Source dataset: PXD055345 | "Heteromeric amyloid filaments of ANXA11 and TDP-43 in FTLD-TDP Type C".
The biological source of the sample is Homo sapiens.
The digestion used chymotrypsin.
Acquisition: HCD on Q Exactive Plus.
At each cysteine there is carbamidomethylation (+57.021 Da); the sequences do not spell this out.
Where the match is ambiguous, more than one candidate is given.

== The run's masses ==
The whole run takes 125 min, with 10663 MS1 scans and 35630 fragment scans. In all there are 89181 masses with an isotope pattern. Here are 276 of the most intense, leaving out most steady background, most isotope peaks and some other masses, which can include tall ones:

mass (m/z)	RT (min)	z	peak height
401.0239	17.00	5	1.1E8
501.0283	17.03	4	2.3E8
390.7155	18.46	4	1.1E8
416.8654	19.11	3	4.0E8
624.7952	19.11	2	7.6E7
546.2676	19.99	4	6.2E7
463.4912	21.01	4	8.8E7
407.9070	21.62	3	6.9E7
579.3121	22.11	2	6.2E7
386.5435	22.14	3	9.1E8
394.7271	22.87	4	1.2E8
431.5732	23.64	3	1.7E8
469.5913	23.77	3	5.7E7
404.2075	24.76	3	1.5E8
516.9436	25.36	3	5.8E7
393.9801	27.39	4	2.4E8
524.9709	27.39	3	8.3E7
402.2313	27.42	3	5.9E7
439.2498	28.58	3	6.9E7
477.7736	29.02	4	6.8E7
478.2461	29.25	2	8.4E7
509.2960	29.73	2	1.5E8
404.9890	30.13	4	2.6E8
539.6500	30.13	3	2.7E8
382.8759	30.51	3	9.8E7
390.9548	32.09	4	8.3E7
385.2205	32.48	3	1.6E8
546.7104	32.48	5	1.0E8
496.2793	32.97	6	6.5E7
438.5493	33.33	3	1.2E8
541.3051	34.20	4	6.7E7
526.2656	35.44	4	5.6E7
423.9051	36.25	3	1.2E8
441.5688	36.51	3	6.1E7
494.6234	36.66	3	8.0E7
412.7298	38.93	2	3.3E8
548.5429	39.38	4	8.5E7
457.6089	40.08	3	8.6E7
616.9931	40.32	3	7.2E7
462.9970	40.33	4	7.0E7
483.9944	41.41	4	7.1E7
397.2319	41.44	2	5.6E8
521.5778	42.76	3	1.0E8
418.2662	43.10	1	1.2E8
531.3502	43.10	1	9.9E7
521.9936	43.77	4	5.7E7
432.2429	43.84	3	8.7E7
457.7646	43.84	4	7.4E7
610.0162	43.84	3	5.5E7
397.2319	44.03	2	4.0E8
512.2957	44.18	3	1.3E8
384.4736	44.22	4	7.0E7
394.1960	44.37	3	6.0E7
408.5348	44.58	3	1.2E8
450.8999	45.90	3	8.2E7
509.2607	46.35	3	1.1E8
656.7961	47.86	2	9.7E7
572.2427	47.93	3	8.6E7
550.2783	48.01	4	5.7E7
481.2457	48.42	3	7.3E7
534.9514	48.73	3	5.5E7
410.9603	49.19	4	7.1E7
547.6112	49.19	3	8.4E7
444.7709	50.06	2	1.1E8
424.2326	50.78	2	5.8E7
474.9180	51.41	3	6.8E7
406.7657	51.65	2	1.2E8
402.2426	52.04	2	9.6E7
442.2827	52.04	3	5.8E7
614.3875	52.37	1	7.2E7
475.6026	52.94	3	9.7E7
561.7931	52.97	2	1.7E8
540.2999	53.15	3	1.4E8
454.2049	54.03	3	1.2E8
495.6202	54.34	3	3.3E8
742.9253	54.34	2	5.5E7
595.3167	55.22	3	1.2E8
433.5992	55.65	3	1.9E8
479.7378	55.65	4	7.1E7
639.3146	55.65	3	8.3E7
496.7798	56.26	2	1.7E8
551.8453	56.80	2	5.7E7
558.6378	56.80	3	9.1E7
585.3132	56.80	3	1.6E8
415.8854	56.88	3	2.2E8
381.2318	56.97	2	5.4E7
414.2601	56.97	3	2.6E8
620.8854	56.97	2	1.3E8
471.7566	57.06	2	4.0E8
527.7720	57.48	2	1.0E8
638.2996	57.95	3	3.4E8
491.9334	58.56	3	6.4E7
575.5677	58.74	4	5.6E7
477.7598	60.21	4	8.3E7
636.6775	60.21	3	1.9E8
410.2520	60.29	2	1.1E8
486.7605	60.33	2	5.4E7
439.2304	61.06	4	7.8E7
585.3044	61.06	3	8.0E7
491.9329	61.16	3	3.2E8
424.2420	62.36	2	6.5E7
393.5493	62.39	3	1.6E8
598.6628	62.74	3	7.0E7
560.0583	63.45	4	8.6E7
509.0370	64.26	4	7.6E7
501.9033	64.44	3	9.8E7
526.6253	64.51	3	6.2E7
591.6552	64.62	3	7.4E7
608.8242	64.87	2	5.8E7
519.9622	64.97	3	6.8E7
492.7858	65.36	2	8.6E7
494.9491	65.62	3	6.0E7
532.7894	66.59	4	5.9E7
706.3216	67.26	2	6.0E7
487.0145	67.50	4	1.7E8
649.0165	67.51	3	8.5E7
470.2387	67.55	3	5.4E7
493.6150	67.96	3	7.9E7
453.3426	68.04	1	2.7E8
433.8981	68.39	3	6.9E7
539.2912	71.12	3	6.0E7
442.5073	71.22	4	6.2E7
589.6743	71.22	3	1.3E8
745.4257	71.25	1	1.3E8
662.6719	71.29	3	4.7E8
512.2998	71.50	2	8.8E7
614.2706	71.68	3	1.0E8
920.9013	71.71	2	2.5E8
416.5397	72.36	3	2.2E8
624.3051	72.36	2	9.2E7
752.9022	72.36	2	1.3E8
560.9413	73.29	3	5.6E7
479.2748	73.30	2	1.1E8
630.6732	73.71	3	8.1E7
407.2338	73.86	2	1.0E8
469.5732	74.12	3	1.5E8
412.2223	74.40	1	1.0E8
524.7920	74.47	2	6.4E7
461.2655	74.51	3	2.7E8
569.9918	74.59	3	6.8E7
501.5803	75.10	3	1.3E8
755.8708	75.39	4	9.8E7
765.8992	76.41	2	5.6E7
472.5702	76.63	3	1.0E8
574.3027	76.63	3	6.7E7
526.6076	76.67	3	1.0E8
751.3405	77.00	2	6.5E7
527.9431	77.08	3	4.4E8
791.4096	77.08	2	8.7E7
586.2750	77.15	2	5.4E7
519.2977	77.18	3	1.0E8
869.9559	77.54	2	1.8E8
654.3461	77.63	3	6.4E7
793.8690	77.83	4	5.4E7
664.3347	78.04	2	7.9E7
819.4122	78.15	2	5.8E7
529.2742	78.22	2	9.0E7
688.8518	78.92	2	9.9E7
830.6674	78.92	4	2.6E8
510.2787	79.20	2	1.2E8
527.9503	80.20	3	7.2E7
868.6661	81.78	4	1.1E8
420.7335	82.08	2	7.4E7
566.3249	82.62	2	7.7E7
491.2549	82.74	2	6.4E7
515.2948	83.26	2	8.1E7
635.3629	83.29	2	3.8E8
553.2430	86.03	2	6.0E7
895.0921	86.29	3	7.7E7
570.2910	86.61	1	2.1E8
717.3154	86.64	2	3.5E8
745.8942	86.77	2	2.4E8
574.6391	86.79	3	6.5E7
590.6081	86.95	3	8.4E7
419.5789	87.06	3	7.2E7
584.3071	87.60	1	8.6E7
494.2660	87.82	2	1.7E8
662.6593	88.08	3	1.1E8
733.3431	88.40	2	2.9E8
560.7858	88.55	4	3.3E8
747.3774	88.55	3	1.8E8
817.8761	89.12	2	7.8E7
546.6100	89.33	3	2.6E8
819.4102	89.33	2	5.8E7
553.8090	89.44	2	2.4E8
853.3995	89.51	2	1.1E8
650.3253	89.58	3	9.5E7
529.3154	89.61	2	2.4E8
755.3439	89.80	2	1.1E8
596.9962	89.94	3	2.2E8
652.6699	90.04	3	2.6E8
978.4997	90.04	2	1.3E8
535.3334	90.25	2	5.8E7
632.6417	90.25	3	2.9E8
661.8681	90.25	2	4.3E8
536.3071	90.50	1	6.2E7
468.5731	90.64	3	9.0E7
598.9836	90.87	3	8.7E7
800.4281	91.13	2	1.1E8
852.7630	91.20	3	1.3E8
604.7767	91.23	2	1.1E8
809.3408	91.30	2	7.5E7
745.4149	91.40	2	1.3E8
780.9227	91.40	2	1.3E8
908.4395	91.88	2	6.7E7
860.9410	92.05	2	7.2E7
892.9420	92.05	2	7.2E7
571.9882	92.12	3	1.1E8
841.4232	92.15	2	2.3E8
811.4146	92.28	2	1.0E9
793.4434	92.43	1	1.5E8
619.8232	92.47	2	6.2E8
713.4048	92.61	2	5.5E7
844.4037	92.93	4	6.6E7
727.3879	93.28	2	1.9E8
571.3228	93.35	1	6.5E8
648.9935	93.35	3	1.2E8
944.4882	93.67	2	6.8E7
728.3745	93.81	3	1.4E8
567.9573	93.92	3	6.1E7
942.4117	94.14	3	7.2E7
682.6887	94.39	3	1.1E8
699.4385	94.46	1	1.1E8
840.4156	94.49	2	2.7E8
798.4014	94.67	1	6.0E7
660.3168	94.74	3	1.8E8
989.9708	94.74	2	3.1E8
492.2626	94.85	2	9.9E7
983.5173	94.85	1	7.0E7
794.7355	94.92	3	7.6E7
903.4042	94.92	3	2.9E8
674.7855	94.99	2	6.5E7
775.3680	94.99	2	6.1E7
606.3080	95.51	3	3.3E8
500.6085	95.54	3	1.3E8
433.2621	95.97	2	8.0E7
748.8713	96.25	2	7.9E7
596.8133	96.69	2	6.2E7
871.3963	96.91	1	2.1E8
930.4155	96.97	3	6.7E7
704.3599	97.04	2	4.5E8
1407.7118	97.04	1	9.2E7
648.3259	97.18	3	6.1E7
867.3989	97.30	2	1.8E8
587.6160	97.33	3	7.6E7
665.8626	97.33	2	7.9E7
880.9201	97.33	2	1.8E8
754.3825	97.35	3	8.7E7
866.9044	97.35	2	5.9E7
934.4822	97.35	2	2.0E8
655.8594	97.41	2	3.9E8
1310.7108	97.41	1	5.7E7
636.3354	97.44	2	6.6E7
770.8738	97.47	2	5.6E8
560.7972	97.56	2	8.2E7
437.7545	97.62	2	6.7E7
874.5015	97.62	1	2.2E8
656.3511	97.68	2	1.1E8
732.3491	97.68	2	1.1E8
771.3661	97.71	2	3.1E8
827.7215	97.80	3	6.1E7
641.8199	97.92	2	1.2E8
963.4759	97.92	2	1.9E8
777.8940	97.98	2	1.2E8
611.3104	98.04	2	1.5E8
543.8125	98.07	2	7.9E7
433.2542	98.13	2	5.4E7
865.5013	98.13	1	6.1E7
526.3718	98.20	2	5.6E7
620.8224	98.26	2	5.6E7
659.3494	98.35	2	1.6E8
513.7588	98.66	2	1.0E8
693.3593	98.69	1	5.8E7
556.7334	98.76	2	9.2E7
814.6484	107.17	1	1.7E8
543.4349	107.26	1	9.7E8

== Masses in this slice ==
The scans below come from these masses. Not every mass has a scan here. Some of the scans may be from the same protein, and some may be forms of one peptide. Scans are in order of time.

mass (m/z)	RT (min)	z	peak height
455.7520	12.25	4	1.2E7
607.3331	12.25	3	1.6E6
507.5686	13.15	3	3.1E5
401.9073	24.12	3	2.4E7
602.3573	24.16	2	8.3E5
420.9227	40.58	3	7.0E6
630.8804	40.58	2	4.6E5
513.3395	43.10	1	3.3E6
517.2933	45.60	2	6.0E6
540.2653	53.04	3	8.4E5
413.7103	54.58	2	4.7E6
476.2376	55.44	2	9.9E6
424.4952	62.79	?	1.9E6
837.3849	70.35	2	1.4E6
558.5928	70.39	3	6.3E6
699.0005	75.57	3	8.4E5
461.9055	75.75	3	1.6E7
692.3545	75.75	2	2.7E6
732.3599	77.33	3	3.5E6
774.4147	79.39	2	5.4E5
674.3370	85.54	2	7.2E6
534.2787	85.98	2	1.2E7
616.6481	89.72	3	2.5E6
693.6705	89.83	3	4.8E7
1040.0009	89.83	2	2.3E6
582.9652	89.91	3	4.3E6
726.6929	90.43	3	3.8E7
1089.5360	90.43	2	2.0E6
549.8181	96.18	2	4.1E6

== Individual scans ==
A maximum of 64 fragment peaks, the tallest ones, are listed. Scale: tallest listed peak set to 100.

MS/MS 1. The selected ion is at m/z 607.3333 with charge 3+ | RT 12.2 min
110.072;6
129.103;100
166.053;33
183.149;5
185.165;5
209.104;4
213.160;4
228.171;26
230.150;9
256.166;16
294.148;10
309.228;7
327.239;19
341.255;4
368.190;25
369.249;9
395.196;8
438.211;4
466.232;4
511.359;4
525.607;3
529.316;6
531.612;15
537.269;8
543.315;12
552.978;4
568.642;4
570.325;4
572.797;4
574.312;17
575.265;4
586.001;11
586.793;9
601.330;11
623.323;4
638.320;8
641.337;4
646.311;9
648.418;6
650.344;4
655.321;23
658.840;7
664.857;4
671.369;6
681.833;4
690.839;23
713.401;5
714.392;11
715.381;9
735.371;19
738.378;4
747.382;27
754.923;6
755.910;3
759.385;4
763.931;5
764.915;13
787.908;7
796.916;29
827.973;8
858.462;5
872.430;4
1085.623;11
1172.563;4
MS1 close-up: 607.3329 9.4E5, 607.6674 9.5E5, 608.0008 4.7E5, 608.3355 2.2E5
Candidate peptides:
  VKVIAHGKDHPTAATKM[Oxidation], 99%
Peaks accounted for: 110.07 is imm H | 166.05 is y1 | 185.17 is int VI-CO | 209.10 is int AH | 213.16 is int VI | 228.17 is b2 | 230.15 is y2-CH4SO | 294.15 is y2 | 309.23 is b3-H2O | 327.24 is b3 | 341.26 is int KVI | 368.19 is y7(2+) | 395.20 is y3 | 438.21 is int HGKD | 466.23 is y4 | 511.36 is b5 | 531.61 is y15(3+) | 537.27 is y5 | 543.32 is b10(2+) | 570.33 is int PTAATK | 574.31 is y16(3+) | 586.00 is parent-CH4SO(3+) | 586.79 is y11(2+) | 601.33 is parent-H2O(3+) | 623.32 is y12-CH4SO(2+) | 638.32 is y6 | 646.31 is y12-H2O(2+) | 648.42 is b6 | 655.32 is y12(2+) | 658.84 is y13-CH4SO(2+) | 671.37 is y7-CH4SO | 681.83 is y13-H2O(2+) | 690.84 is y13(2+) | 713.40 is b14(2+) | 715.38 is y14-CH4SO(2+) | 735.37 is y7 | 738.38 is y14-H2O(2+) | 747.38 is y14(2+) | 754.92 is b15-H2O(2+) | 763.93 is b15(2+) | 764.92 is y15-CH4SO(2+) | 787.91 is y15-H2O(2+) | 796.92 is y15(2+) | 827.97 is b16(2+) | 872.43 is y8 | 1085.62 is b10 | 1172.56 is y11

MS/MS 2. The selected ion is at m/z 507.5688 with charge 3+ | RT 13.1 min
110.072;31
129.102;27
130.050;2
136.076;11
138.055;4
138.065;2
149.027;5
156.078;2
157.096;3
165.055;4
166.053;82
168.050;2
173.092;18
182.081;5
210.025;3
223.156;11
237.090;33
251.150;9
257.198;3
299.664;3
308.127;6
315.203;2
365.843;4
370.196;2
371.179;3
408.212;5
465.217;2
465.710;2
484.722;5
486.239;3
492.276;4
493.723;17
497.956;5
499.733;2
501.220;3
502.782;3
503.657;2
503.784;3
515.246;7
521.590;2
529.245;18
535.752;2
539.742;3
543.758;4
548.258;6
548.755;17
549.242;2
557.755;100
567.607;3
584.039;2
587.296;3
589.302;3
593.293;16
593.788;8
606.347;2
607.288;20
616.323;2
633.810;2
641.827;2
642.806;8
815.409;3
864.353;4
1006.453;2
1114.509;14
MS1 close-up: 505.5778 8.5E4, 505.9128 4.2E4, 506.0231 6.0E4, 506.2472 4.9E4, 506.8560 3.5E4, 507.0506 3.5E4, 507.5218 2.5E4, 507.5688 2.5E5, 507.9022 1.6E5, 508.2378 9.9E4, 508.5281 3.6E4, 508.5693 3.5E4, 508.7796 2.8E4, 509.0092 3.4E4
Candidate peptides:
  HIHTHDTSGAGVAAM[Oxidation], 99%
Peaks accounted for: 110.07 is imm H | 129.10 is int GV-CO | 157.10 is int GV | 166.05 is y1 | 173.09 is y2-CH4SO | 223.16 is a2 | 237.09 is y2 | 251.15 is b2 | 308.13 is y3 | 370.20 is b3-H2O | 371.18 is b6(2+) | 465.22 is b8(2+) | 484.72 is b9-H2O(2+) | 486.24 is parent-CH4SO(3+) | 493.72 is b9(2+) | 529.25 is b10(2+) | 548.76 is b11-H2O(2+) | 557.76 is b11(2+) | 607.29 is b12(2+) | 642.81 is b13(2+) | 1114.51 is b11

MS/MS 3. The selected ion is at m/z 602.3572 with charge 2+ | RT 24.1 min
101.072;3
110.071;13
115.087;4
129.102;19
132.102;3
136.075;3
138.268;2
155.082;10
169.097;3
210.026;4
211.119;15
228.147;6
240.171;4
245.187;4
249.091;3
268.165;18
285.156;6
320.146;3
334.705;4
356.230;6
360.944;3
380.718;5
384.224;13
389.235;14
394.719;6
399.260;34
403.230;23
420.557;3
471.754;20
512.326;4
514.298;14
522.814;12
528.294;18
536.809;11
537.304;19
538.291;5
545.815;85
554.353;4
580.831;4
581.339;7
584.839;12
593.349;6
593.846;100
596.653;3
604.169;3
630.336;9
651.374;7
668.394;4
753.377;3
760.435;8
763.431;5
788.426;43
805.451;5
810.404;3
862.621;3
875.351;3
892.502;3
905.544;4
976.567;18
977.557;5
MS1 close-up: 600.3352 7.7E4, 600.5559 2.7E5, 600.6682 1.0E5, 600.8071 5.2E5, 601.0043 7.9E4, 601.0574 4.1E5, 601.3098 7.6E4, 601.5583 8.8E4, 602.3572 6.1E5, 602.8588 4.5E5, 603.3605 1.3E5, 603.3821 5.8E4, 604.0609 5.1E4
Candidate peptides:
  ARAVRNHPGLL, 99%
Peaks accounted for: 110.07 is imm H | 132.10 is y1 | 155.08 is int PG | 211.12 is b2-NH3 | 228.15 is b2 | 245.19 is y2 | 268.17 is int PGL | 334.71 is b6(2+) | 394.72 is b7-NH3(2+) | 399.26 is y4 | 403.23 is b7(2+) | 471.75 is b9-NH3(2+) | 528.29 is b10-NH3(2+) | 536.81 is b10(2+) | 554.35 is b5 | 593.35 is parent-H2O(2+) | 593.85 is parent-NH3(2+) | 651.37 is b6-NH3 | 668.39 is b6 | 788.43 is b7-NH3 | 805.45 is b7 | 905.54 is y8 | 976.57 is y9

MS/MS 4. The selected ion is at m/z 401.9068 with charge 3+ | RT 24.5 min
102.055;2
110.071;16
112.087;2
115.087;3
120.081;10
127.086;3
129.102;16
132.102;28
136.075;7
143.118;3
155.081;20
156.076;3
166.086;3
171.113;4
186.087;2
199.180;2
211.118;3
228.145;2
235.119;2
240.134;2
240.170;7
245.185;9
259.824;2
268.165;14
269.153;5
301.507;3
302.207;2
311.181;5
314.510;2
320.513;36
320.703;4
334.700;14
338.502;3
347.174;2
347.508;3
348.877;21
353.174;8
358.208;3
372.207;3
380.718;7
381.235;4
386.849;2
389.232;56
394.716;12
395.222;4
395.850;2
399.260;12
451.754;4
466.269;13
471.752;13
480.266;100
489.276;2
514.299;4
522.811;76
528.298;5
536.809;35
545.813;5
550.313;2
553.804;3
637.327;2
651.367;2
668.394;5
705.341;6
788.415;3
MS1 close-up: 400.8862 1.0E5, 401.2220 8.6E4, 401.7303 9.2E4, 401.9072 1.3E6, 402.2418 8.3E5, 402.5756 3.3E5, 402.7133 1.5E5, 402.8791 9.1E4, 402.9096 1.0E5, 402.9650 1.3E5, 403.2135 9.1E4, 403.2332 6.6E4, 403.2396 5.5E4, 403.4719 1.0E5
The same neutral mass as scan 3, at another charge and at about the same time. The peaks in common include scan 3's b2, b6, b6(2+), b10(2+), y1, y2 and y4.
Candidate peptides:
  ARAVRNHPGLL, 99%
Peaks accounted for: 110.07 is imm H | 112.09 is imm R-NH3 | 127.09 is int PG-CO | 132.10 is y1 | 143.12 is int AV-CO | 155.08 is int PG | 171.11 is int AV | 211.12 is b2-NH3 | 228.15 is b2 | 235.12 is int HP | 245.19 is y2 | 268.17 is int PGL | 302.21 is y3 | 334.70 is b6(2+) | 394.72 is b7-NH3(2+) | 395.22 is y7-NH3(2+) | 399.26 is y4 | 451.75 is b8(2+) | 471.75 is b9-NH3(2+) | 480.27 is b9(2+) | 528.30 is b10-NH3(2+) | 536.81 is b10(2+) | 651.37 is b6-NH3 | 668.39 is b6

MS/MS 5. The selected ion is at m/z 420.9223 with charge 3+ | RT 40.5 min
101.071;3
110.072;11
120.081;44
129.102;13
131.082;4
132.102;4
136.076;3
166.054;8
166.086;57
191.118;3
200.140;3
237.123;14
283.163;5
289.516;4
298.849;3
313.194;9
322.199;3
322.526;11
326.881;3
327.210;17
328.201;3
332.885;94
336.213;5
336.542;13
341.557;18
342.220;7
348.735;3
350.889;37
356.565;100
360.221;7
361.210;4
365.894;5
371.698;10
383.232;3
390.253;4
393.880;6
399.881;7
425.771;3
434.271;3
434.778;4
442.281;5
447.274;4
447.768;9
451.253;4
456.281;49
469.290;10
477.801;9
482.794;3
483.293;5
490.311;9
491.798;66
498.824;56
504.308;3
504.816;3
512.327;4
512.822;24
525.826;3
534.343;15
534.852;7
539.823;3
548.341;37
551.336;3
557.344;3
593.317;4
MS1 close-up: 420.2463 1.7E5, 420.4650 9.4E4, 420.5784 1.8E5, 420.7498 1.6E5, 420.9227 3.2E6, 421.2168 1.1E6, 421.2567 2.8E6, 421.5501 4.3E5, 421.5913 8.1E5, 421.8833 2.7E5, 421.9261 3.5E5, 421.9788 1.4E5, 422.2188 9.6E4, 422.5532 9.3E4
Candidate peptides:
  RVRGVKTNIAF, 90%
Peaks accounted for: 120.08 is b2-NH3(2+) | 166.09 is y1 | 237.12 is y2 | 348.74 is b6(2+) | 390.25 is b7-H2O(2+) | 447.27 is b8-H2O(2+) | 447.77 is b8-NH3(2+) | 456.28 is b8(2+) | 504.31 is b9-NH3(2+) | 512.82 is b9(2+) | 539.82 is b10-NH3(2+) | 548.34 is b10(2+) | 551.34 is b5-NH3

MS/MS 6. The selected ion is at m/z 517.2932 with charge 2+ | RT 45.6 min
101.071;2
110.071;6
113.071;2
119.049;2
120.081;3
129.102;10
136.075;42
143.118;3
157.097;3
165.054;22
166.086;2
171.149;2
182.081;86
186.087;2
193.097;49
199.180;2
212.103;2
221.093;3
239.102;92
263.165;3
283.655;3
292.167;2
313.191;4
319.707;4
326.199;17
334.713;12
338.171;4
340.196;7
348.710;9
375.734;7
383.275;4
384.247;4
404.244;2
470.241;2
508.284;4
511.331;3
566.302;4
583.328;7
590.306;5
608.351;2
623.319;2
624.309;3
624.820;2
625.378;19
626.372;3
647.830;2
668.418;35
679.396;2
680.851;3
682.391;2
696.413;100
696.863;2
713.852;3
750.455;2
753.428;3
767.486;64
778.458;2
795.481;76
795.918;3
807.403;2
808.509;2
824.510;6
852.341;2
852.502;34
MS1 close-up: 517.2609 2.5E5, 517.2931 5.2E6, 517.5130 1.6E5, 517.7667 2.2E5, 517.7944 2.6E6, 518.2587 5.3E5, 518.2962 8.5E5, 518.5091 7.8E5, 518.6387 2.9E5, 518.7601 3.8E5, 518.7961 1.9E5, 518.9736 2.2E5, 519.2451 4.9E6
Candidate peptides:
  LLRGANAVGY, 99%
Peaks accounted for: 129.10 is int VG-CO | 136.08 is imm Y | 157.10 is int VG | 182.08 is y1 | 186.09 is int AN | 199.18 is a2 | 221.09 is y2-H2O | 239.10 is y2 | 313.19 is b6(2+) | 338.17 is y3 | 340.20 is b7-NH3(2+) | 348.71 is b7(2+) | 383.28 is b3 | 508.28 is parent-H2O(2+) | 511.33 is b5 | 608.35 is b6-NH3 | 625.38 is b6 | 668.42 is a7 | 696.41 is b7 | 767.49 is a8 | 778.46 is b8-NH3 | 795.48 is b8 | 807.40 is y8 | 824.51 is a9 | 852.50 is b9

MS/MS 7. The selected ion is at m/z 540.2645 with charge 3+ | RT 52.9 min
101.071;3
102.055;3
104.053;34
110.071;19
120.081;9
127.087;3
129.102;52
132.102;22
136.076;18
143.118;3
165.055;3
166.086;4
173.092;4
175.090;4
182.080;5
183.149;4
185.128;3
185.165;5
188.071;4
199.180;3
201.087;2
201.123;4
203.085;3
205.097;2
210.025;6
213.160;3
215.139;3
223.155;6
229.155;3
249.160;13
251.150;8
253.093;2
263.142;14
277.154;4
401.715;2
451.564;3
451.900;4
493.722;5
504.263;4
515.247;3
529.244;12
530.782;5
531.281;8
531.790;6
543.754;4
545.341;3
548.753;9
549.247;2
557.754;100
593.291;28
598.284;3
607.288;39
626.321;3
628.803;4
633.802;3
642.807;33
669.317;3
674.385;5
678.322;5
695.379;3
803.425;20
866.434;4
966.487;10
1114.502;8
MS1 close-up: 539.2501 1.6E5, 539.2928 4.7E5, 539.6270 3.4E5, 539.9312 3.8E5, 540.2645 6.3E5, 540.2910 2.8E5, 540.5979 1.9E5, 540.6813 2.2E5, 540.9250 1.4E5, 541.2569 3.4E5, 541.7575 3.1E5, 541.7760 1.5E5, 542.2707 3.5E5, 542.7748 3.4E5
Candidate peptides:
  HIHTHDTSGAGVAAML as its M+1 isotope, 99%
Peaks accounted for: 104.05 is imm M | 110.07 is imm H | 132.10 is y1 | 175.09 is int AM-CO | 203.09 is int AM | 223.16 is a2 | 251.15 is b2 | 253.09 is int HD | 263.14 is y2 | 493.72 is b9(2+) | 529.24 is b10(2+) | 548.75 is b11-H2O(2+) | 557.75 is b11(2+) | 598.28 is b12-H2O(2+) | 607.29 is b12(2+) | 626.32 is b5 | 633.80 is b13-H2O(2+) | 642.81 is b13(2+) | 669.32 is b14-H2O(2+) | 678.32 is b14(2+) | 1114.50 is b11

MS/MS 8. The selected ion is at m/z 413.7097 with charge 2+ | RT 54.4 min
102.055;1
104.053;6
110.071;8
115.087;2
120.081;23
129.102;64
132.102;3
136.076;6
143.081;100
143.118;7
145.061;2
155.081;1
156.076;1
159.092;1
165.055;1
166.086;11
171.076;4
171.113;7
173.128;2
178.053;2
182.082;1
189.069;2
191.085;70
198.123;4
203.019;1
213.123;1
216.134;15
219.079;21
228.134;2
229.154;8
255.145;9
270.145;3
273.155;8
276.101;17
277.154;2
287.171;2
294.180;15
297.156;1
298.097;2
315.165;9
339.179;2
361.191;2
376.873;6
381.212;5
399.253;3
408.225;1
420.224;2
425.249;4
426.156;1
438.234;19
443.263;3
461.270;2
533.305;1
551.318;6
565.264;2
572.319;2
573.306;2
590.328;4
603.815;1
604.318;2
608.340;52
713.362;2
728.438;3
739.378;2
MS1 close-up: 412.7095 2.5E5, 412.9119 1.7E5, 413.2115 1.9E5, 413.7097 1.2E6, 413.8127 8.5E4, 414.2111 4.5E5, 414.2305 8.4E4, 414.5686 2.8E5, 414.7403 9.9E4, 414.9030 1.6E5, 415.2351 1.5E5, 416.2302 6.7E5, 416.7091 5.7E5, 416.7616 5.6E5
Candidate peptides:
  SMGLGSKF, 99%
Peaks accounted for: 104.05 is imm M | 120.08 is imm F | 143.12 is int GL-CO | 145.06 is int GS | 166.09 is y1 | 171.11 is int GL | 189.07 is int MG | 191.09 is a2 | 198.12 is int SK-H2O | 216.13 is int SK | 219.08 is b2 | 228.13 is int GLG | 255.15 is int GSK-H2O | 273.16 is int GSK | 276.10 is b3 | 277.15 is y2-NH3 | 294.18 is y2 | 315.17 is int GLGS | 361.19 is y7-H2O(2+) | 381.21 is y3 | 420.22 is y4-H2O | 438.23 is y4 | 533.31 is y5-H2O | 551.32 is y5 | 590.33 is y6-H2O | 608.34 is y6 | 739.38 is y7

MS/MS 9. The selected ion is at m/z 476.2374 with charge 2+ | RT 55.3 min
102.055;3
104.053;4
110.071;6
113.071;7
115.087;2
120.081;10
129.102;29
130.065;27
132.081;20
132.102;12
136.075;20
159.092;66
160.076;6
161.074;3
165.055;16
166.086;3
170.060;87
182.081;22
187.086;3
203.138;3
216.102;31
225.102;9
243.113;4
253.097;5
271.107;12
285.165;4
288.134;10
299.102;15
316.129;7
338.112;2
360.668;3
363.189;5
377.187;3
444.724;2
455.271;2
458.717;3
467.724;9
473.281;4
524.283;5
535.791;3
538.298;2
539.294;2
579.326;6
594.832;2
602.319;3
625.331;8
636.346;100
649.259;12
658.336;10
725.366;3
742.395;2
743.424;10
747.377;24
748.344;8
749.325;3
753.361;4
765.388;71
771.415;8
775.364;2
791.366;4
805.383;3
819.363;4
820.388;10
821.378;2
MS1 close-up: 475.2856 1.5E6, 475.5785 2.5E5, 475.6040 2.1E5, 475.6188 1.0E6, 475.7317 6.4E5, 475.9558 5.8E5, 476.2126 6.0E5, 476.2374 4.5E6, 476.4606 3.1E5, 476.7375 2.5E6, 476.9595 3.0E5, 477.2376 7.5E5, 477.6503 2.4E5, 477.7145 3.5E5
Candidate peptides:
  WEGARGLY, 99%
Peaks accounted for: 102.06 is imm E | 136.08 is imm Y | 159.09 is imm W | 182.08 is y1 | 285.17 is int GAR | 288.13 is a2 | 316.13 is b2 | 377.19 is b7-NH3(2+) | 467.72 is parent-NH3(2+) | 579.33 is y5 | 636.35 is y6 | 747.38 is y7-H2O | 753.36 is b7-NH3 | 765.39 is y7

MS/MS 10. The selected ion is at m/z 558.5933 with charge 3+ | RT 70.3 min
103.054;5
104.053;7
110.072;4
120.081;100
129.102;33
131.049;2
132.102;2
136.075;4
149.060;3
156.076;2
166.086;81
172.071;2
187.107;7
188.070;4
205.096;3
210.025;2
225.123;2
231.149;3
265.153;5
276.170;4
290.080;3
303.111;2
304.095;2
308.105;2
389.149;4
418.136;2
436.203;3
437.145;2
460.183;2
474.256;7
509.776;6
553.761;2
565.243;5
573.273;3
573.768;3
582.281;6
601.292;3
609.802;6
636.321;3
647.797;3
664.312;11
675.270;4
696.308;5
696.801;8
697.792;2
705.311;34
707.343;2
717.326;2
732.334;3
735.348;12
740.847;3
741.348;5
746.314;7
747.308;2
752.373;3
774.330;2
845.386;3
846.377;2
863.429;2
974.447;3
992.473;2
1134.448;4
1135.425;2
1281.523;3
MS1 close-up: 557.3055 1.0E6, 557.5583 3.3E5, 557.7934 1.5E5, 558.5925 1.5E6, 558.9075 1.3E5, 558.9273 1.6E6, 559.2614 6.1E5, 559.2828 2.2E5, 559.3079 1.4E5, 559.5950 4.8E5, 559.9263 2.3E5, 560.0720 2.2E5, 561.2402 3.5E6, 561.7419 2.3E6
Candidate peptides:
  KFCEVAKENGMDVF, 99%
Peaks accounted for: 104.05 is imm M | 120.08 is imm F | 166.09 is y1 | 172.07 is int NG | 265.15 is y2 | 276.17 is b2 | 290.08 is int CE | 303.11 is int NGM | 304.10 is int GMD | 308.11 is int FC | 389.15 is int CEV | 418.14 is int NGMD | 436.20 is b3 | 437.15 is int FCE | 460.18 is int CEVA | 565.24 is b4 | 573.27 is b10-H2O(2+) | 573.77 is b10-NH3(2+) | 582.28 is b10(2+) | 647.80 is b11(2+) | 664.31 is b5 | 696.31 is b12-H2O(2+) | 696.80 is b12-NH3(2+) | 705.31 is b12(2+) | 735.35 is b6

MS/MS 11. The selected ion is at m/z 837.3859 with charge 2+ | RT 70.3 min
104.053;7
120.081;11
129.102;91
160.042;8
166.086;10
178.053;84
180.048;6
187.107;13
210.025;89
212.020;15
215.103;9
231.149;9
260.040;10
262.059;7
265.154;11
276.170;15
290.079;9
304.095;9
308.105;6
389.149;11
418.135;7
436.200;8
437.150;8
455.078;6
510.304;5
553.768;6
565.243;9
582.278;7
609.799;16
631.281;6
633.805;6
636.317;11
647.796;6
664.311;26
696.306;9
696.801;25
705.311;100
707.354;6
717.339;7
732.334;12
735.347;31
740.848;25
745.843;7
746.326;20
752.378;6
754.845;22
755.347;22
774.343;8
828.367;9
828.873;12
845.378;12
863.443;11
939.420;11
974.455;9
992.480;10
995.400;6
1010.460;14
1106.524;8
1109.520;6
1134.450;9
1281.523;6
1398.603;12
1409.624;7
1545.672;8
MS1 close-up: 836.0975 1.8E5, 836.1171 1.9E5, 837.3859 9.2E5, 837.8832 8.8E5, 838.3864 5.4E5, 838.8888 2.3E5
Same neutral mass as scan 10, in a different charge state and at about the same time. Recurring here: scan 10's b4, b5, b6, b10(2+), b11(2+), b12(2+), y1 and y2.
Candidate peptides:
  KFCEVAKENGMDVF, 99%
Peaks accounted for: 104.05 is imm M | 120.08 is imm F | 166.09 is y1 | 187.11 is int DV-CO | 215.10 is int DV | 265.15 is y2 | 276.17 is b2 | 290.08 is int CE | 304.10 is int GMD | 308.11 is int FC | 389.15 is int CEV | 418.14 is int NGMD | 436.20 is b3 | 437.15 is int FCE | 553.77 is b9(2+) | 565.24 is b4 | 582.28 is b10(2+) | 636.32 is a5 | 647.80 is b11(2+) | 664.31 is b5 | 696.31 is b12-H2O(2+) | 696.80 is b12-NH3(2+) | 705.31 is b12(2+) | 707.35 is a6 | 717.34 is b6-H2O | 735.35 is b6 | 745.84 is b13-H2O(2+) | 746.33 is b13-NH3(2+) | 754.85 is b13(2+) | 755.35 is b13(2+) isotope | 828.87 is parent-NH3(2+) | 863.44 is b7 | 939.42 is y8 | 992.48 is b8 | 1010.46 is y9 | 1106.52 is b9 | 1109.52 is y10 | 1398.60 is y12 | 1409.62 is b12 | 1545.67 is y13

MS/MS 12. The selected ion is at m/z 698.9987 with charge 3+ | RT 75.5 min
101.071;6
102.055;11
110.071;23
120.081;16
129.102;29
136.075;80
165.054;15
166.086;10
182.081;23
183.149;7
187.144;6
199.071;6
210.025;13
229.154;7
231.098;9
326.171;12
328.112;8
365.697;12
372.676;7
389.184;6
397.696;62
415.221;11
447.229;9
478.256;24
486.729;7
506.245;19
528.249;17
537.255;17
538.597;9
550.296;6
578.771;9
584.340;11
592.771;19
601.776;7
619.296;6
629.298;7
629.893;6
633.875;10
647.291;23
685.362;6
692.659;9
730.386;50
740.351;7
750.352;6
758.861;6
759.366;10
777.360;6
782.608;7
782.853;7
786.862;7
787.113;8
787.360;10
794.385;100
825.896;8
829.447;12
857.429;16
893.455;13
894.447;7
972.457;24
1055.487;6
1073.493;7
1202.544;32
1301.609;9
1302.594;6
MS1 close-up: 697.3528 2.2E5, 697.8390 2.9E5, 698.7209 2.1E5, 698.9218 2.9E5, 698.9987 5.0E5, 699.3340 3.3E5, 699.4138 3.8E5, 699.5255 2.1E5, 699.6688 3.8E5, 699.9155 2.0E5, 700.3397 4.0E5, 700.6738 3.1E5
Candidate peptides:
  ACTRGTPLDTEVPM[Oxidation]ERVF, 98%
Peaks accounted for: 102.06 is imm E | 120.08 is imm F | 166.09 is y1 | 231.10 is int TE | 326.17 is int PLD | 365.70 is y6-CH4SO(2+) | 372.68 is b7(2+) | 389.18 is y6-NH3(2+) | 397.70 is y6(2+) | 447.23 is y7(2+) | 486.73 is b9(2+) | 528.25 is b10-H2O(2+) | 537.26 is b10(2+) | 550.30 is y4 | 592.77 is b11-H2O(2+) | 601.78 is b11(2+) | 619.30 is a6 | 647.29 is b6 | 730.39 is y6-CH4SO | 777.36 is y6-NH3 | 794.39 is y6 | 857.43 is b8 | 893.46 is y7 | 972.46 is b9 | 1055.49 is b10-H2O | 1073.49 is b10 | 1202.54 is b11 | 1301.61 is b12

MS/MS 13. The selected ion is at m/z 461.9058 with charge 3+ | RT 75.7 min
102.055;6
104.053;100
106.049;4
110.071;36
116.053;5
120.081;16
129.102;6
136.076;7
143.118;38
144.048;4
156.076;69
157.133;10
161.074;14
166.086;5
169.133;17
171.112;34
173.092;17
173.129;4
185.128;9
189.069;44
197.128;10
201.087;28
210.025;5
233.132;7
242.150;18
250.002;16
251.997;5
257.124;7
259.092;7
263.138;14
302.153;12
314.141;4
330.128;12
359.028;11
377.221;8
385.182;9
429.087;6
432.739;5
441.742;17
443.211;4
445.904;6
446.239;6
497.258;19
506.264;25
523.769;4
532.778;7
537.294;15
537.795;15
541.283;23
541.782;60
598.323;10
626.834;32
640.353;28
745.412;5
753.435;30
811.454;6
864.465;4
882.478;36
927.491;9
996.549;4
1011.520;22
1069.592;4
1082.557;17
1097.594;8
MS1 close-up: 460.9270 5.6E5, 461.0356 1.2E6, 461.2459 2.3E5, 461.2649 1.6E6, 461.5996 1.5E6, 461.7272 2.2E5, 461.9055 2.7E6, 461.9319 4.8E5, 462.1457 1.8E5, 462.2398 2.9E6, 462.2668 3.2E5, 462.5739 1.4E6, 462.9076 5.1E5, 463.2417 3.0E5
Candidate peptides:
  MGLAEELVRAGTH, 99%
Peaks accounted for: 102.06 is imm E | 104.05 is imm M | 110.07 is imm H | 143.12 is int GL-CO | 156.08 is y1 | 157.13 is int LA-CO | 161.07 is a2 | 171.11 is int GL | 173.09 is int AE-CO | 185.13 is int LA | 189.07 is b2 | 201.09 is int AE | 242.15 is int GLA | 257.12 is y2 | 259.09 is int EE | 302.15 is b3 | 330.13 is int AEE | 377.22 is y7(2+) | 385.18 is y4 | 432.74 is y8-H2O(2+) | 441.74 is y8(2+) | 443.21 is int LAEE | 497.26 is y9-H2O(2+) | 506.26 is y9(2+) | 532.78 is y10-H2O(2+) | 541.28 is y5 | 541.78 is y10(2+) | 598.32 is y11(2+) | 626.83 is y12(2+) | 640.35 is y6 | 753.44 is y7 | 864.47 is y8-H2O | 882.48 is y8 | 1011.52 is y9 | 1082.56 is y10

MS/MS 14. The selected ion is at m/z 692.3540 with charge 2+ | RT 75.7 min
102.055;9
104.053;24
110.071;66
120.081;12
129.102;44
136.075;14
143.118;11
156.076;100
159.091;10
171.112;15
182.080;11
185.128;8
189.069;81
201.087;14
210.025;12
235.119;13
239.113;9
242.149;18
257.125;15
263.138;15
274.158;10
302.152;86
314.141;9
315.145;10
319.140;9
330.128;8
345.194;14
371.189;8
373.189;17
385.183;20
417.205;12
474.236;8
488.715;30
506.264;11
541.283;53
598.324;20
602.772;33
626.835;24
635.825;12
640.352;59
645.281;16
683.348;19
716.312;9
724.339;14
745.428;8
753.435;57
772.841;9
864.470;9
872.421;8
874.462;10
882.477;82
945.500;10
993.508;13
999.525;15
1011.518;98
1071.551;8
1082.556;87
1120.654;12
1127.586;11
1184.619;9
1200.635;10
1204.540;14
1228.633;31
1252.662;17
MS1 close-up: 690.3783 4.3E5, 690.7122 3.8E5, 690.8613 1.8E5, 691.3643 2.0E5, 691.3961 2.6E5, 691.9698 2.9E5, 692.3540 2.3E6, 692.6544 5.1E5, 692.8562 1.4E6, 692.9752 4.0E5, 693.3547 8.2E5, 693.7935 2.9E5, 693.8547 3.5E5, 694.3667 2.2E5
The same neutral mass as scan 13, in a different charge state and at about the same time. Recurring here: that scan's y6, y7, y8, y9, y9(2+), y10, y11(2+) and y12(2+).
Candidate peptides:
  MGLAEELVRAGTH, 99%
Peaks accounted for: 102.06 is imm E | 104.05 is imm M | 110.07 is imm H | 143.12 is int GL-CO | 156.08 is y1 | 171.11 is int GL | 185.13 is int LA | 189.07 is b2 | 201.09 is int AE | 239.11 is y2-H2O | 242.15 is int GLA | 257.13 is y2 | 274.16 is a3 | 302.15 is b3 | 314.14 is y3 | 330.13 is int AEE | 345.19 is a4 | 371.19 is int GLAE | 373.19 is b4 | 385.18 is y4 | 506.26 is y9(2+) | 541.28 is y5 | 598.32 is y11(2+) | 626.84 is y12(2+) | 640.35 is y6 | 683.35 is parent-H2O(2+) | 753.44 is y7 | 864.47 is y8-H2O | 882.48 is y8 | 993.51 is y9-H2O | 999.53 is b9 | 1011.52 is y9 | 1082.56 is y10 | 1127.59 is b11 | 1200.64 is a12 | 1228.63 is b12 | 1252.66 is y12

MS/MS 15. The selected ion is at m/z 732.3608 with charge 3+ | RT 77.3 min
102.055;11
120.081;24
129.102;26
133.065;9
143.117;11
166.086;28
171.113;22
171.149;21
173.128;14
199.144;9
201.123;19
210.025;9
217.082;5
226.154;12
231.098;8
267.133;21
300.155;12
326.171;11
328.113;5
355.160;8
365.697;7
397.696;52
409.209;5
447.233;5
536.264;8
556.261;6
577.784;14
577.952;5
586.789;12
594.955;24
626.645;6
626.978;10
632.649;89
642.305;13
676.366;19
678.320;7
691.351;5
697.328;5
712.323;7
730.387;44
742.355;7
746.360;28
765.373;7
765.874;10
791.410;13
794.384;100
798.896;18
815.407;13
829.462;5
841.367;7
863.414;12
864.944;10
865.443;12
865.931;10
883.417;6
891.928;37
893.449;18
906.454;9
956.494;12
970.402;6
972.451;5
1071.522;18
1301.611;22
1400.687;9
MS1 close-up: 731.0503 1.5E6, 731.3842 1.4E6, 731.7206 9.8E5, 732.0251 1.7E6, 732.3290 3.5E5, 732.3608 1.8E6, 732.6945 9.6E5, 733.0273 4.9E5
Candidate peptides:
  VACTRGTPLDTEVPM[Oxidation]ERVF as its M+1 isotope, 99%
Peaks accounted for: 102.06 is imm E | 120.08 is imm F | 143.12 is a2 | 166.09 is y1 | 171.11 is b2 | 326.17 is int PLD | 365.70 is y6-CH4SO(2+) | 397.70 is y6(2+) | 447.23 is y7(2+) | 536.26 is b10(2+) | 556.26 is int PLDTE | 577.78 is b11-H2O(2+) | 586.79 is b11(2+) | 642.31 is b12-H2O(2+) | 697.33 is y5 | 730.39 is y6-CH4SO | 746.36 is b7 | 794.38 is y6 | 893.45 is y7 | 956.49 is b9 | 1071.52 is b10 | 1301.61 is b12 | 1400.69 is b13

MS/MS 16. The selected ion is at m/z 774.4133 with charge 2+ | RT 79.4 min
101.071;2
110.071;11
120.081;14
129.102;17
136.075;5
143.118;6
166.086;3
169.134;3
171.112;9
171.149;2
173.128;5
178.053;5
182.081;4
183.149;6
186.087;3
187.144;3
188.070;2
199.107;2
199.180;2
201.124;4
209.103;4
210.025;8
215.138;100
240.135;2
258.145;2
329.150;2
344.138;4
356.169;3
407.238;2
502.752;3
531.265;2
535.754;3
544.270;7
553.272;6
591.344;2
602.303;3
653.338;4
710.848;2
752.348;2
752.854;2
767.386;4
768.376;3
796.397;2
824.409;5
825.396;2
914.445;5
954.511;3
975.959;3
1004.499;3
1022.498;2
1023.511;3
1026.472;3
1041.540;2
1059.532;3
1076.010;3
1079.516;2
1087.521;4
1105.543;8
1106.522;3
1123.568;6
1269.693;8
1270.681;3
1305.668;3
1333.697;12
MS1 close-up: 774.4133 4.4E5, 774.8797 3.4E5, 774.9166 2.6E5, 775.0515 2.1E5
Candidate peptides:
  LGHVM[Oxidation]VNGPTTPIPV, 99%
Peaks accounted for: 110.07 is imm H | 143.12 is a2 | 171.11 is b2 | 199.11 is int PT | 215.14 is y2 | 407.24 is b4 | 502.75 is b10-H2O(2+) | 553.27 is b11-H2O(2+) | 602.30 is b12-NH3(2+) | 653.34 is b6 | 767.39 is b7 | 824.41 is b8 | 1004.50 is b10-H2O | 1022.50 is b10 | 1105.54 is b11-H2O | 1106.52 is b11-NH3 | 1123.57 is b11 | 1269.69 is b13-CH4SO | 1333.70 is b13

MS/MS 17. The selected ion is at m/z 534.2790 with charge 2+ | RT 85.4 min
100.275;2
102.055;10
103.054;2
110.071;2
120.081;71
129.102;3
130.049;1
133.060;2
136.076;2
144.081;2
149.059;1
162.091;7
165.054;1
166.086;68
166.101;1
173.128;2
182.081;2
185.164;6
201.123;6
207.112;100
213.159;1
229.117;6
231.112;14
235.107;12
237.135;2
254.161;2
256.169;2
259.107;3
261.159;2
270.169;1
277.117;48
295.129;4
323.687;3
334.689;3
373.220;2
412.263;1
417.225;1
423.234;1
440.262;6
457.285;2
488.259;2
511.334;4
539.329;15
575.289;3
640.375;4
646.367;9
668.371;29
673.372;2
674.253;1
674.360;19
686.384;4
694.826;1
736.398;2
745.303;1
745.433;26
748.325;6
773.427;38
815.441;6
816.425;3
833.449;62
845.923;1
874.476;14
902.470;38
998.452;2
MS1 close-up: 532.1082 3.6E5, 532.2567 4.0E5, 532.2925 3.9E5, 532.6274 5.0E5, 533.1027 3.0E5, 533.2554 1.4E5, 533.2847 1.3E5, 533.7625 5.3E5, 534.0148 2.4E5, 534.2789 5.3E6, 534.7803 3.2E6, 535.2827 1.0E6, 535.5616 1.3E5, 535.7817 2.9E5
Candidate peptides:
  SFPRSVVEF, 99%
Peaks accounted for: 102.06 is imm E | 120.08 is imm F | 166.09 is y1 | 201.12 is int VE-CO | 207.11 is a2 | 229.12 is int VE | 235.11 is b2 | 254.16 is int PR | 277.12 is y2-H2O | 295.13 is y2 | 417.23 is y7(2+) | 440.26 is int PRSV | 488.26 is b4 | 539.33 is int PRSVV | 575.29 is b5 | 646.37 is a6 | 668.37 is int PRSVVE | 674.36 is b6 | 736.40 is y6 | 745.43 is a7 | 773.43 is b7 | 815.44 is y7-H2O | 816.43 is y7-NH3 | 833.45 is y7 | 874.48 is a8 | 902.47 is b8

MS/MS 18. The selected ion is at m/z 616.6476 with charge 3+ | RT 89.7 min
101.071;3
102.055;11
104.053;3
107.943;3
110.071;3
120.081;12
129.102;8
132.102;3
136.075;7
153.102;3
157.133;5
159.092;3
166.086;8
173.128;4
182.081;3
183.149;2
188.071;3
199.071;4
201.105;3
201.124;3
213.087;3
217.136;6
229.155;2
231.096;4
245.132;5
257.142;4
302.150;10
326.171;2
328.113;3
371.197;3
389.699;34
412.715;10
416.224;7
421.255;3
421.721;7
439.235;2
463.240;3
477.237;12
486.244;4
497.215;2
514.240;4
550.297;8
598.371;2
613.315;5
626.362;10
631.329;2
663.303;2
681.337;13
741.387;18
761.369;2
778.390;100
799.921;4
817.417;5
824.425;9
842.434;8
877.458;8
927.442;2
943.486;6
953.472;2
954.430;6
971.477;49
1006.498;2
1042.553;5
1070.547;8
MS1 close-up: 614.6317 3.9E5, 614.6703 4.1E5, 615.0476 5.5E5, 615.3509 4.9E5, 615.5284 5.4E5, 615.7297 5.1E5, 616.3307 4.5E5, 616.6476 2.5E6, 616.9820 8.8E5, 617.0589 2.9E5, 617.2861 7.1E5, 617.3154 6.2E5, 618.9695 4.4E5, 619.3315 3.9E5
Candidate peptides:
  TRGTPLDTEVPMERVF, 99%
Peaks accounted for: 102.06 is imm E | 104.05 is imm M | 120.08 is imm F | 166.09 is y1 | 213.09 is int TE-H2O | 231.10 is int TE | 257.14 is b5(2+) | 326.17 is int PLD | 371.20 is b7(2+) | 389.70 is y6(2+) | 412.72 is b8-H2O(2+) | 416.22 is b4 | 421.26 is y3 | 421.72 is b8(2+) | 439.24 is y7(2+) | 477.24 is b9-H2O(2+) | 486.24 is b9(2+) | 514.24 is int PMER | 550.30 is y4 | 613.32 is int PMERV | 626.36 is b6 | 681.34 is y5 | 741.39 is b7 | 761.37 is y6-NH3 | 778.39 is y6 | 824.43 is b8-H2O | 842.43 is b8 | 877.46 is y7 | 943.49 is a9 | 953.47 is b9-H2O | 971.48 is b9 | 1006.50 is y8 | 1042.55 is a10 | 1070.55 is b10

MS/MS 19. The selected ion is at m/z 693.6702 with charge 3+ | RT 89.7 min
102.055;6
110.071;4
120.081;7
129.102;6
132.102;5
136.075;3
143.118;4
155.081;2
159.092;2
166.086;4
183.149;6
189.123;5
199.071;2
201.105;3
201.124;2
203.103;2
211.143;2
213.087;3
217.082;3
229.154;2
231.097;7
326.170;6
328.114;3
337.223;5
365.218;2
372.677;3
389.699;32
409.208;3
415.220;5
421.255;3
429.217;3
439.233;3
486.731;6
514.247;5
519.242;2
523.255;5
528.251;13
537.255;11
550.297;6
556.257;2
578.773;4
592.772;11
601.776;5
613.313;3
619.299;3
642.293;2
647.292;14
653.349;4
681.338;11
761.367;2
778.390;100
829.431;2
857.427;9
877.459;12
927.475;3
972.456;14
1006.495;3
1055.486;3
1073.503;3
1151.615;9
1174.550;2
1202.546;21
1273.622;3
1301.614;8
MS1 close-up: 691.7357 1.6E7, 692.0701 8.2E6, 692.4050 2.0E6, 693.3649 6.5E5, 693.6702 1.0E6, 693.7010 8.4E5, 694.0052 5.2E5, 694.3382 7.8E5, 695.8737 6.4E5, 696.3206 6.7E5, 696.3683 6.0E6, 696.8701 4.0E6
Relative to scan 12, this peptide measures about 15.99 Da lighter. The peaks in common include that scan's b9(2+), b10, b10(2+), b11, b11(2+), b12, y1 and y4. Moved by the same mass, divided by the ion's charge: scan 12's y6 to 778.39, y6(2+) to 389.70, y7 to 877.46, y7(2+) to 439.23.
Candidate peptides:
  ACTRGTPLDTEVPMERVF, 99%
Peaks accounted for: 102.06 is imm E | 120.08 is imm F | 166.09 is y1 | 183.15 is int PL-CO | 199.07 is int DT-H2O | 203.10 is int TE-CO | 211.14 is int PL | 213.09 is int TE-H2O | 217.08 is int DT | 231.10 is int TE | 326.17 is int PLD | 372.68 is b7(2+) | 389.70 is y6(2+) | 421.26 is y3 | 429.22 is b8(2+) | 439.23 is y7(2+) | 486.73 is b9(2+) | 514.25 is int PMER | 528.25 is b10-H2O(2+) | 537.26 is b10(2+) | 550.30 is y4 | 556.26 is int PLDTE | 592.77 is b11-H2O(2+) | 601.78 is b11(2+) | 613.31 is int PMERV | 619.30 is a6 | 647.29 is b6 | 681.34 is y5 | 761.37 is y6-NH3 | 778.39 is y6 | 829.43 is a8 | 857.43 is b8 | 877.46 is y7 | 972.46 is b9 | 1006.50 is y8 | 1055.49 is b10-H2O | 1073.50 is b10 | 1174.55 is a11 | 1202.55 is b11 | 1273.62 is a12 | 1301.61 is b12

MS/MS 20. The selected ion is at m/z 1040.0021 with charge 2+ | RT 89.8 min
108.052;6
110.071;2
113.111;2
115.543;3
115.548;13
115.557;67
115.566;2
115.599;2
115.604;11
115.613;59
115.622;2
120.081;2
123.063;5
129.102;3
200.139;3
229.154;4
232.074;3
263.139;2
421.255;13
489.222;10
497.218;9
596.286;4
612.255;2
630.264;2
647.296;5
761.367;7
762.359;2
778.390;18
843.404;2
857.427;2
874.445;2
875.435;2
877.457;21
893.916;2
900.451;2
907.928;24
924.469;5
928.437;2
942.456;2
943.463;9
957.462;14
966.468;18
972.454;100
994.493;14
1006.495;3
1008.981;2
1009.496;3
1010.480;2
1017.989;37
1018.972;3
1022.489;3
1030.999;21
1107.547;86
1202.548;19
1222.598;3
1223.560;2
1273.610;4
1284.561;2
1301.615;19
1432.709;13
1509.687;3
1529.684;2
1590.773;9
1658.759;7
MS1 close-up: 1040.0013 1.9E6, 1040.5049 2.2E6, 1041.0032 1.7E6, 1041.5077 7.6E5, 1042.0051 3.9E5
Same neutral mass as scan 19, in a different charge state and at about the same time. Shared peaks include scan 19's b8, b9, b11, b12, y3, y6, y7 and y8.
Candidate peptides:
  ACTRGTPLDTEVPMERVF, 99%
Peaks accounted for: 120.08 is imm F | 232.07 is b2 | 421.26 is y3 | 489.22 is b4 | 630.26 is b6-NH3 | 647.30 is b6 | 761.37 is y6-NH3 | 778.39 is y6 | 857.43 is b8 | 877.46 is y7 | 907.93 is b16(2+) | 924.47 is y16(2+) | 957.46 is b17(2+) | 972.45 is b9 | 1006.50 is y8 | 1031.00 is parent-H2O(2+) | 1107.55 is y9 | 1202.55 is b11 | 1273.61 is a12 | 1301.62 is b12 | 1432.71 is y12 | 1590.77 is y14 | 1658.76 is b15

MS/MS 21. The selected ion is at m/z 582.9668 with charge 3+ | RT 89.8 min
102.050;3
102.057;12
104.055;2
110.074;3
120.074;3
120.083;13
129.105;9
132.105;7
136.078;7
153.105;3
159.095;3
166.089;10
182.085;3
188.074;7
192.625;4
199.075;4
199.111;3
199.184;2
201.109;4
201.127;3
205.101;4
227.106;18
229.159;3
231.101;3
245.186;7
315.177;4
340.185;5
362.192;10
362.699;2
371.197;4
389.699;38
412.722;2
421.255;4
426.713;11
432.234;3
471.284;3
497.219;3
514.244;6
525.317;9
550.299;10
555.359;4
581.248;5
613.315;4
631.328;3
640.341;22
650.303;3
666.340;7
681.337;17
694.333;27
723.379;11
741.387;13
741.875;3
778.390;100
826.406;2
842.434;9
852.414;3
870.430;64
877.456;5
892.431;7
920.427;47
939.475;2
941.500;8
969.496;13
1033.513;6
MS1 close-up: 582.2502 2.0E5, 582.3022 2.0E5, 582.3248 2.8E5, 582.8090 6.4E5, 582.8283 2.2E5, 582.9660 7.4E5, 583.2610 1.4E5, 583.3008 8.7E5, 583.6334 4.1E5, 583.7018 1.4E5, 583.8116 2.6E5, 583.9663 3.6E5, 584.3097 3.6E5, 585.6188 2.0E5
Compared with scan 18, this peptide measures about 101.04 Da lighter. The peaks in common include that scan's y3, y4, y5, y6, y6(2+) and y7. Shifted by that mass, divided by the ion's charge: scan 18's b4 to 315.18 (b3 here), b6 to 525.32 (b5 here), b7 to 640.34 (b6 here), b8 to 741.39 (b7 here), b8(2+) to 371.20 (b7(2+) here).
Candidate peptides:
  RGTPLDTEVPMERVF, 99%
Peaks accounted for: 315.18 is b3 | 362.19 is b7-H2O(2+) | 371.20 is b7(2+) | 389.70 is y6(2+) | 421.26 is y3 | 426.71 is b8-H2O(2+) | 514.24 is int PMER | 525.32 is b5 | 550.30 is y4 | 613.32 is int PMERV | 640.34 is b6 | 681.34 is y5 | 723.38 is b7-H2O | 741.39 is b7 | 741.88 is b13(2+) | 778.39 is y6 | 842.43 is a8 | 852.41 is b8-H2O | 870.43 is b8 | 877.46 is y7 | 941.50 is a9 | 969.50 is b9

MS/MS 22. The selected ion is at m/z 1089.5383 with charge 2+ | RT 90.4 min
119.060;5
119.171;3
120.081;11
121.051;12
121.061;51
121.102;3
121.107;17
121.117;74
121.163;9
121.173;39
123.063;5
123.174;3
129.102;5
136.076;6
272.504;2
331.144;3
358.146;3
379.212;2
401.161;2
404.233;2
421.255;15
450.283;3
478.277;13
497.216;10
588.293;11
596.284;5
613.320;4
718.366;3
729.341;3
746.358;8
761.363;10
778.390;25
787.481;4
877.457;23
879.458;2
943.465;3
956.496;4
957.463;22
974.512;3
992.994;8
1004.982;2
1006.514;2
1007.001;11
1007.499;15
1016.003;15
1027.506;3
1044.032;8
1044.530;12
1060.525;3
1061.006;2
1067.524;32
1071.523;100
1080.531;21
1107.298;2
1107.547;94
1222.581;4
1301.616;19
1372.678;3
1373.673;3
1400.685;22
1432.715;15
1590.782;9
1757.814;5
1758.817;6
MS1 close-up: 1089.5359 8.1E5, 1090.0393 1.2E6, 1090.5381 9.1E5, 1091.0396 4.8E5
Against scan 20, the neutral mass is about 99.07 Da heavier. Recurring here: scan 20's y3, y6, y7, y9, y12 and y14. Moved by the same mass: scan 20's b2 to 331.14 (b3 here), b4 to 588.29 (b5 here), b6 to 746.36 (b7 here), b8 to 956.50 (b9 here), b9 to 1071.52 (b10 here).
Candidate peptides:
  VACTRGTPLDTEVPMERVF, 99%
Peaks accounted for: 120.08 is imm F | 331.14 is b3 | 404.23 is y3-NH3 | 421.26 is y3 | 588.29 is b5 | 718.37 is a7 | 729.34 is b7-NH3 | 746.36 is b7 | 761.36 is y6-NH3 | 778.39 is y6 | 877.46 is y7 | 956.50 is b9 | 957.46 is b17(2+) | 1007.00 is b18(2+) | 1007.50 is b18(2+) isotope | 1071.52 is b10 | 1080.53 is parent-H2O(2+) | 1107.55 is y9 | 1222.58 is y10 | 1301.62 is b12 | 1400.69 is b13 | 1432.72 is y12 | 1590.78 is y14 | 1757.81 is b16 | 1758.82 is b16 isotope

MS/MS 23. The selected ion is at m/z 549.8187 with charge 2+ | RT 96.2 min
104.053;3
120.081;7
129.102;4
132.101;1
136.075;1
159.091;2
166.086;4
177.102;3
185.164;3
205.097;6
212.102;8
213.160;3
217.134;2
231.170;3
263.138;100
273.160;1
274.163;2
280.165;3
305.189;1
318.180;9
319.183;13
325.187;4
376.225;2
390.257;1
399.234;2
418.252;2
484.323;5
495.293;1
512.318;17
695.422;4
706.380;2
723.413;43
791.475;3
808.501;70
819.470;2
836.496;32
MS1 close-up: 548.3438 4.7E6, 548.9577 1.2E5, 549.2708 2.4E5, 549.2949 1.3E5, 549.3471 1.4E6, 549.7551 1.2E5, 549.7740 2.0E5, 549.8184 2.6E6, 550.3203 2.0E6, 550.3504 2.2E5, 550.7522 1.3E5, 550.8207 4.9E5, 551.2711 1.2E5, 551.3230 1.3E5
Candidate peptides:
  RELIPNIPF, 99%
Peaks accounted for: 120.08 is imm F | 166.09 is y1 | 212.10 is int PN | 263.14 is y2 | 305.19 is b5(2+) | 325.19 is int IPN | 376.23 is y3 | 399.23 is b3 | 484.32 is a4 | 495.29 is b4-NH3 | 512.32 is b4 | 695.42 is a6 | 706.38 is b6-NH3 | 723.41 is b6 | 808.50 is a7 | 819.47 is b7-NH3 | 836.50 is b7

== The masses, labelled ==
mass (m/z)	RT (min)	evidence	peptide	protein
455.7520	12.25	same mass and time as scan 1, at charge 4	VKVIAHGKDHPTAATKM[Oxidation]	PC
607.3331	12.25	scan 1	VKVIAHGKDHPTAATKM[Oxidation]	PC
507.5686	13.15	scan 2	HIHTHDTSGAGVAAM[Oxidation]	PC
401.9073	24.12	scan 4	ARAVRNHPGLL	PC
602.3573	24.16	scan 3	ARAVRNHPGLL	PC
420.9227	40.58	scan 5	RVRGVKTNIAF	PC
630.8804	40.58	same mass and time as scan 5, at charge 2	RVRGVKTNIAF	PC
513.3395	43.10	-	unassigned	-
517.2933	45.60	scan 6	LLRGANAVGY	PC
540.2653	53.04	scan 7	HIHTHDTSGAGVAAML as its M+1 isotope	PC
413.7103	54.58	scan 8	SMGLGSKF	PC
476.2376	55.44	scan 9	WEGARGLY	PC
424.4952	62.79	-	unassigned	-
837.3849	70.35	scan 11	KFCEVAKENGMDVF	PC
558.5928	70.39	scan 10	KFCEVAKENGMDVF	PC
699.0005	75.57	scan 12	ACTRGTPLDTEVPM[Oxidation]ERVF	PC
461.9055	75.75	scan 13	MGLAEELVRAGTH	PC
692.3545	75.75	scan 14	MGLAEELVRAGTH	PC
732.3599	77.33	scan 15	VACTRGTPLDTEVPM[Oxidation]ERVF as its M+1 isotope	PC
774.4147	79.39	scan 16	LGHVM[Oxidation]VNGPTTPIPV	PC
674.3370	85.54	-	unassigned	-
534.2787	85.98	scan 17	SFPRSVVEF	PC
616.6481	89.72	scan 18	TRGTPLDTEVPMERVF	PC
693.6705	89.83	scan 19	ACTRGTPLDTEVPMERVF	PC
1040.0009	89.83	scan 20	ACTRGTPLDTEVPMERVF	PC
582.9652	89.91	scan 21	RGTPLDTEVPMERVF	PC
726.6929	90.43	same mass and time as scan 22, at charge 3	VACTRGTPLDTEVPMERVF	PC
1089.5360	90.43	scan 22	VACTRGTPLDTEVPMERVF	PC
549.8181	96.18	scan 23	RELIPNIPF	PC

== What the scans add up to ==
- Scans 1, 2, 3, 4, 5, 6, 7, 8, 9, 10, 11, 12, 13, 14, 15, 16, 17, 18, 19, 20, 21, 22 and 23: 17 peptides of Pyruvate carboxylase, mitochondrial (PC, P11498). These scans cover residues 427-443, 451-461, 504-518, 554-564, 631-639, 642-651, 661-674, 724-736, 769-784, 814-832, 838-845, 880-887 and 939-947 of its 1178 residues.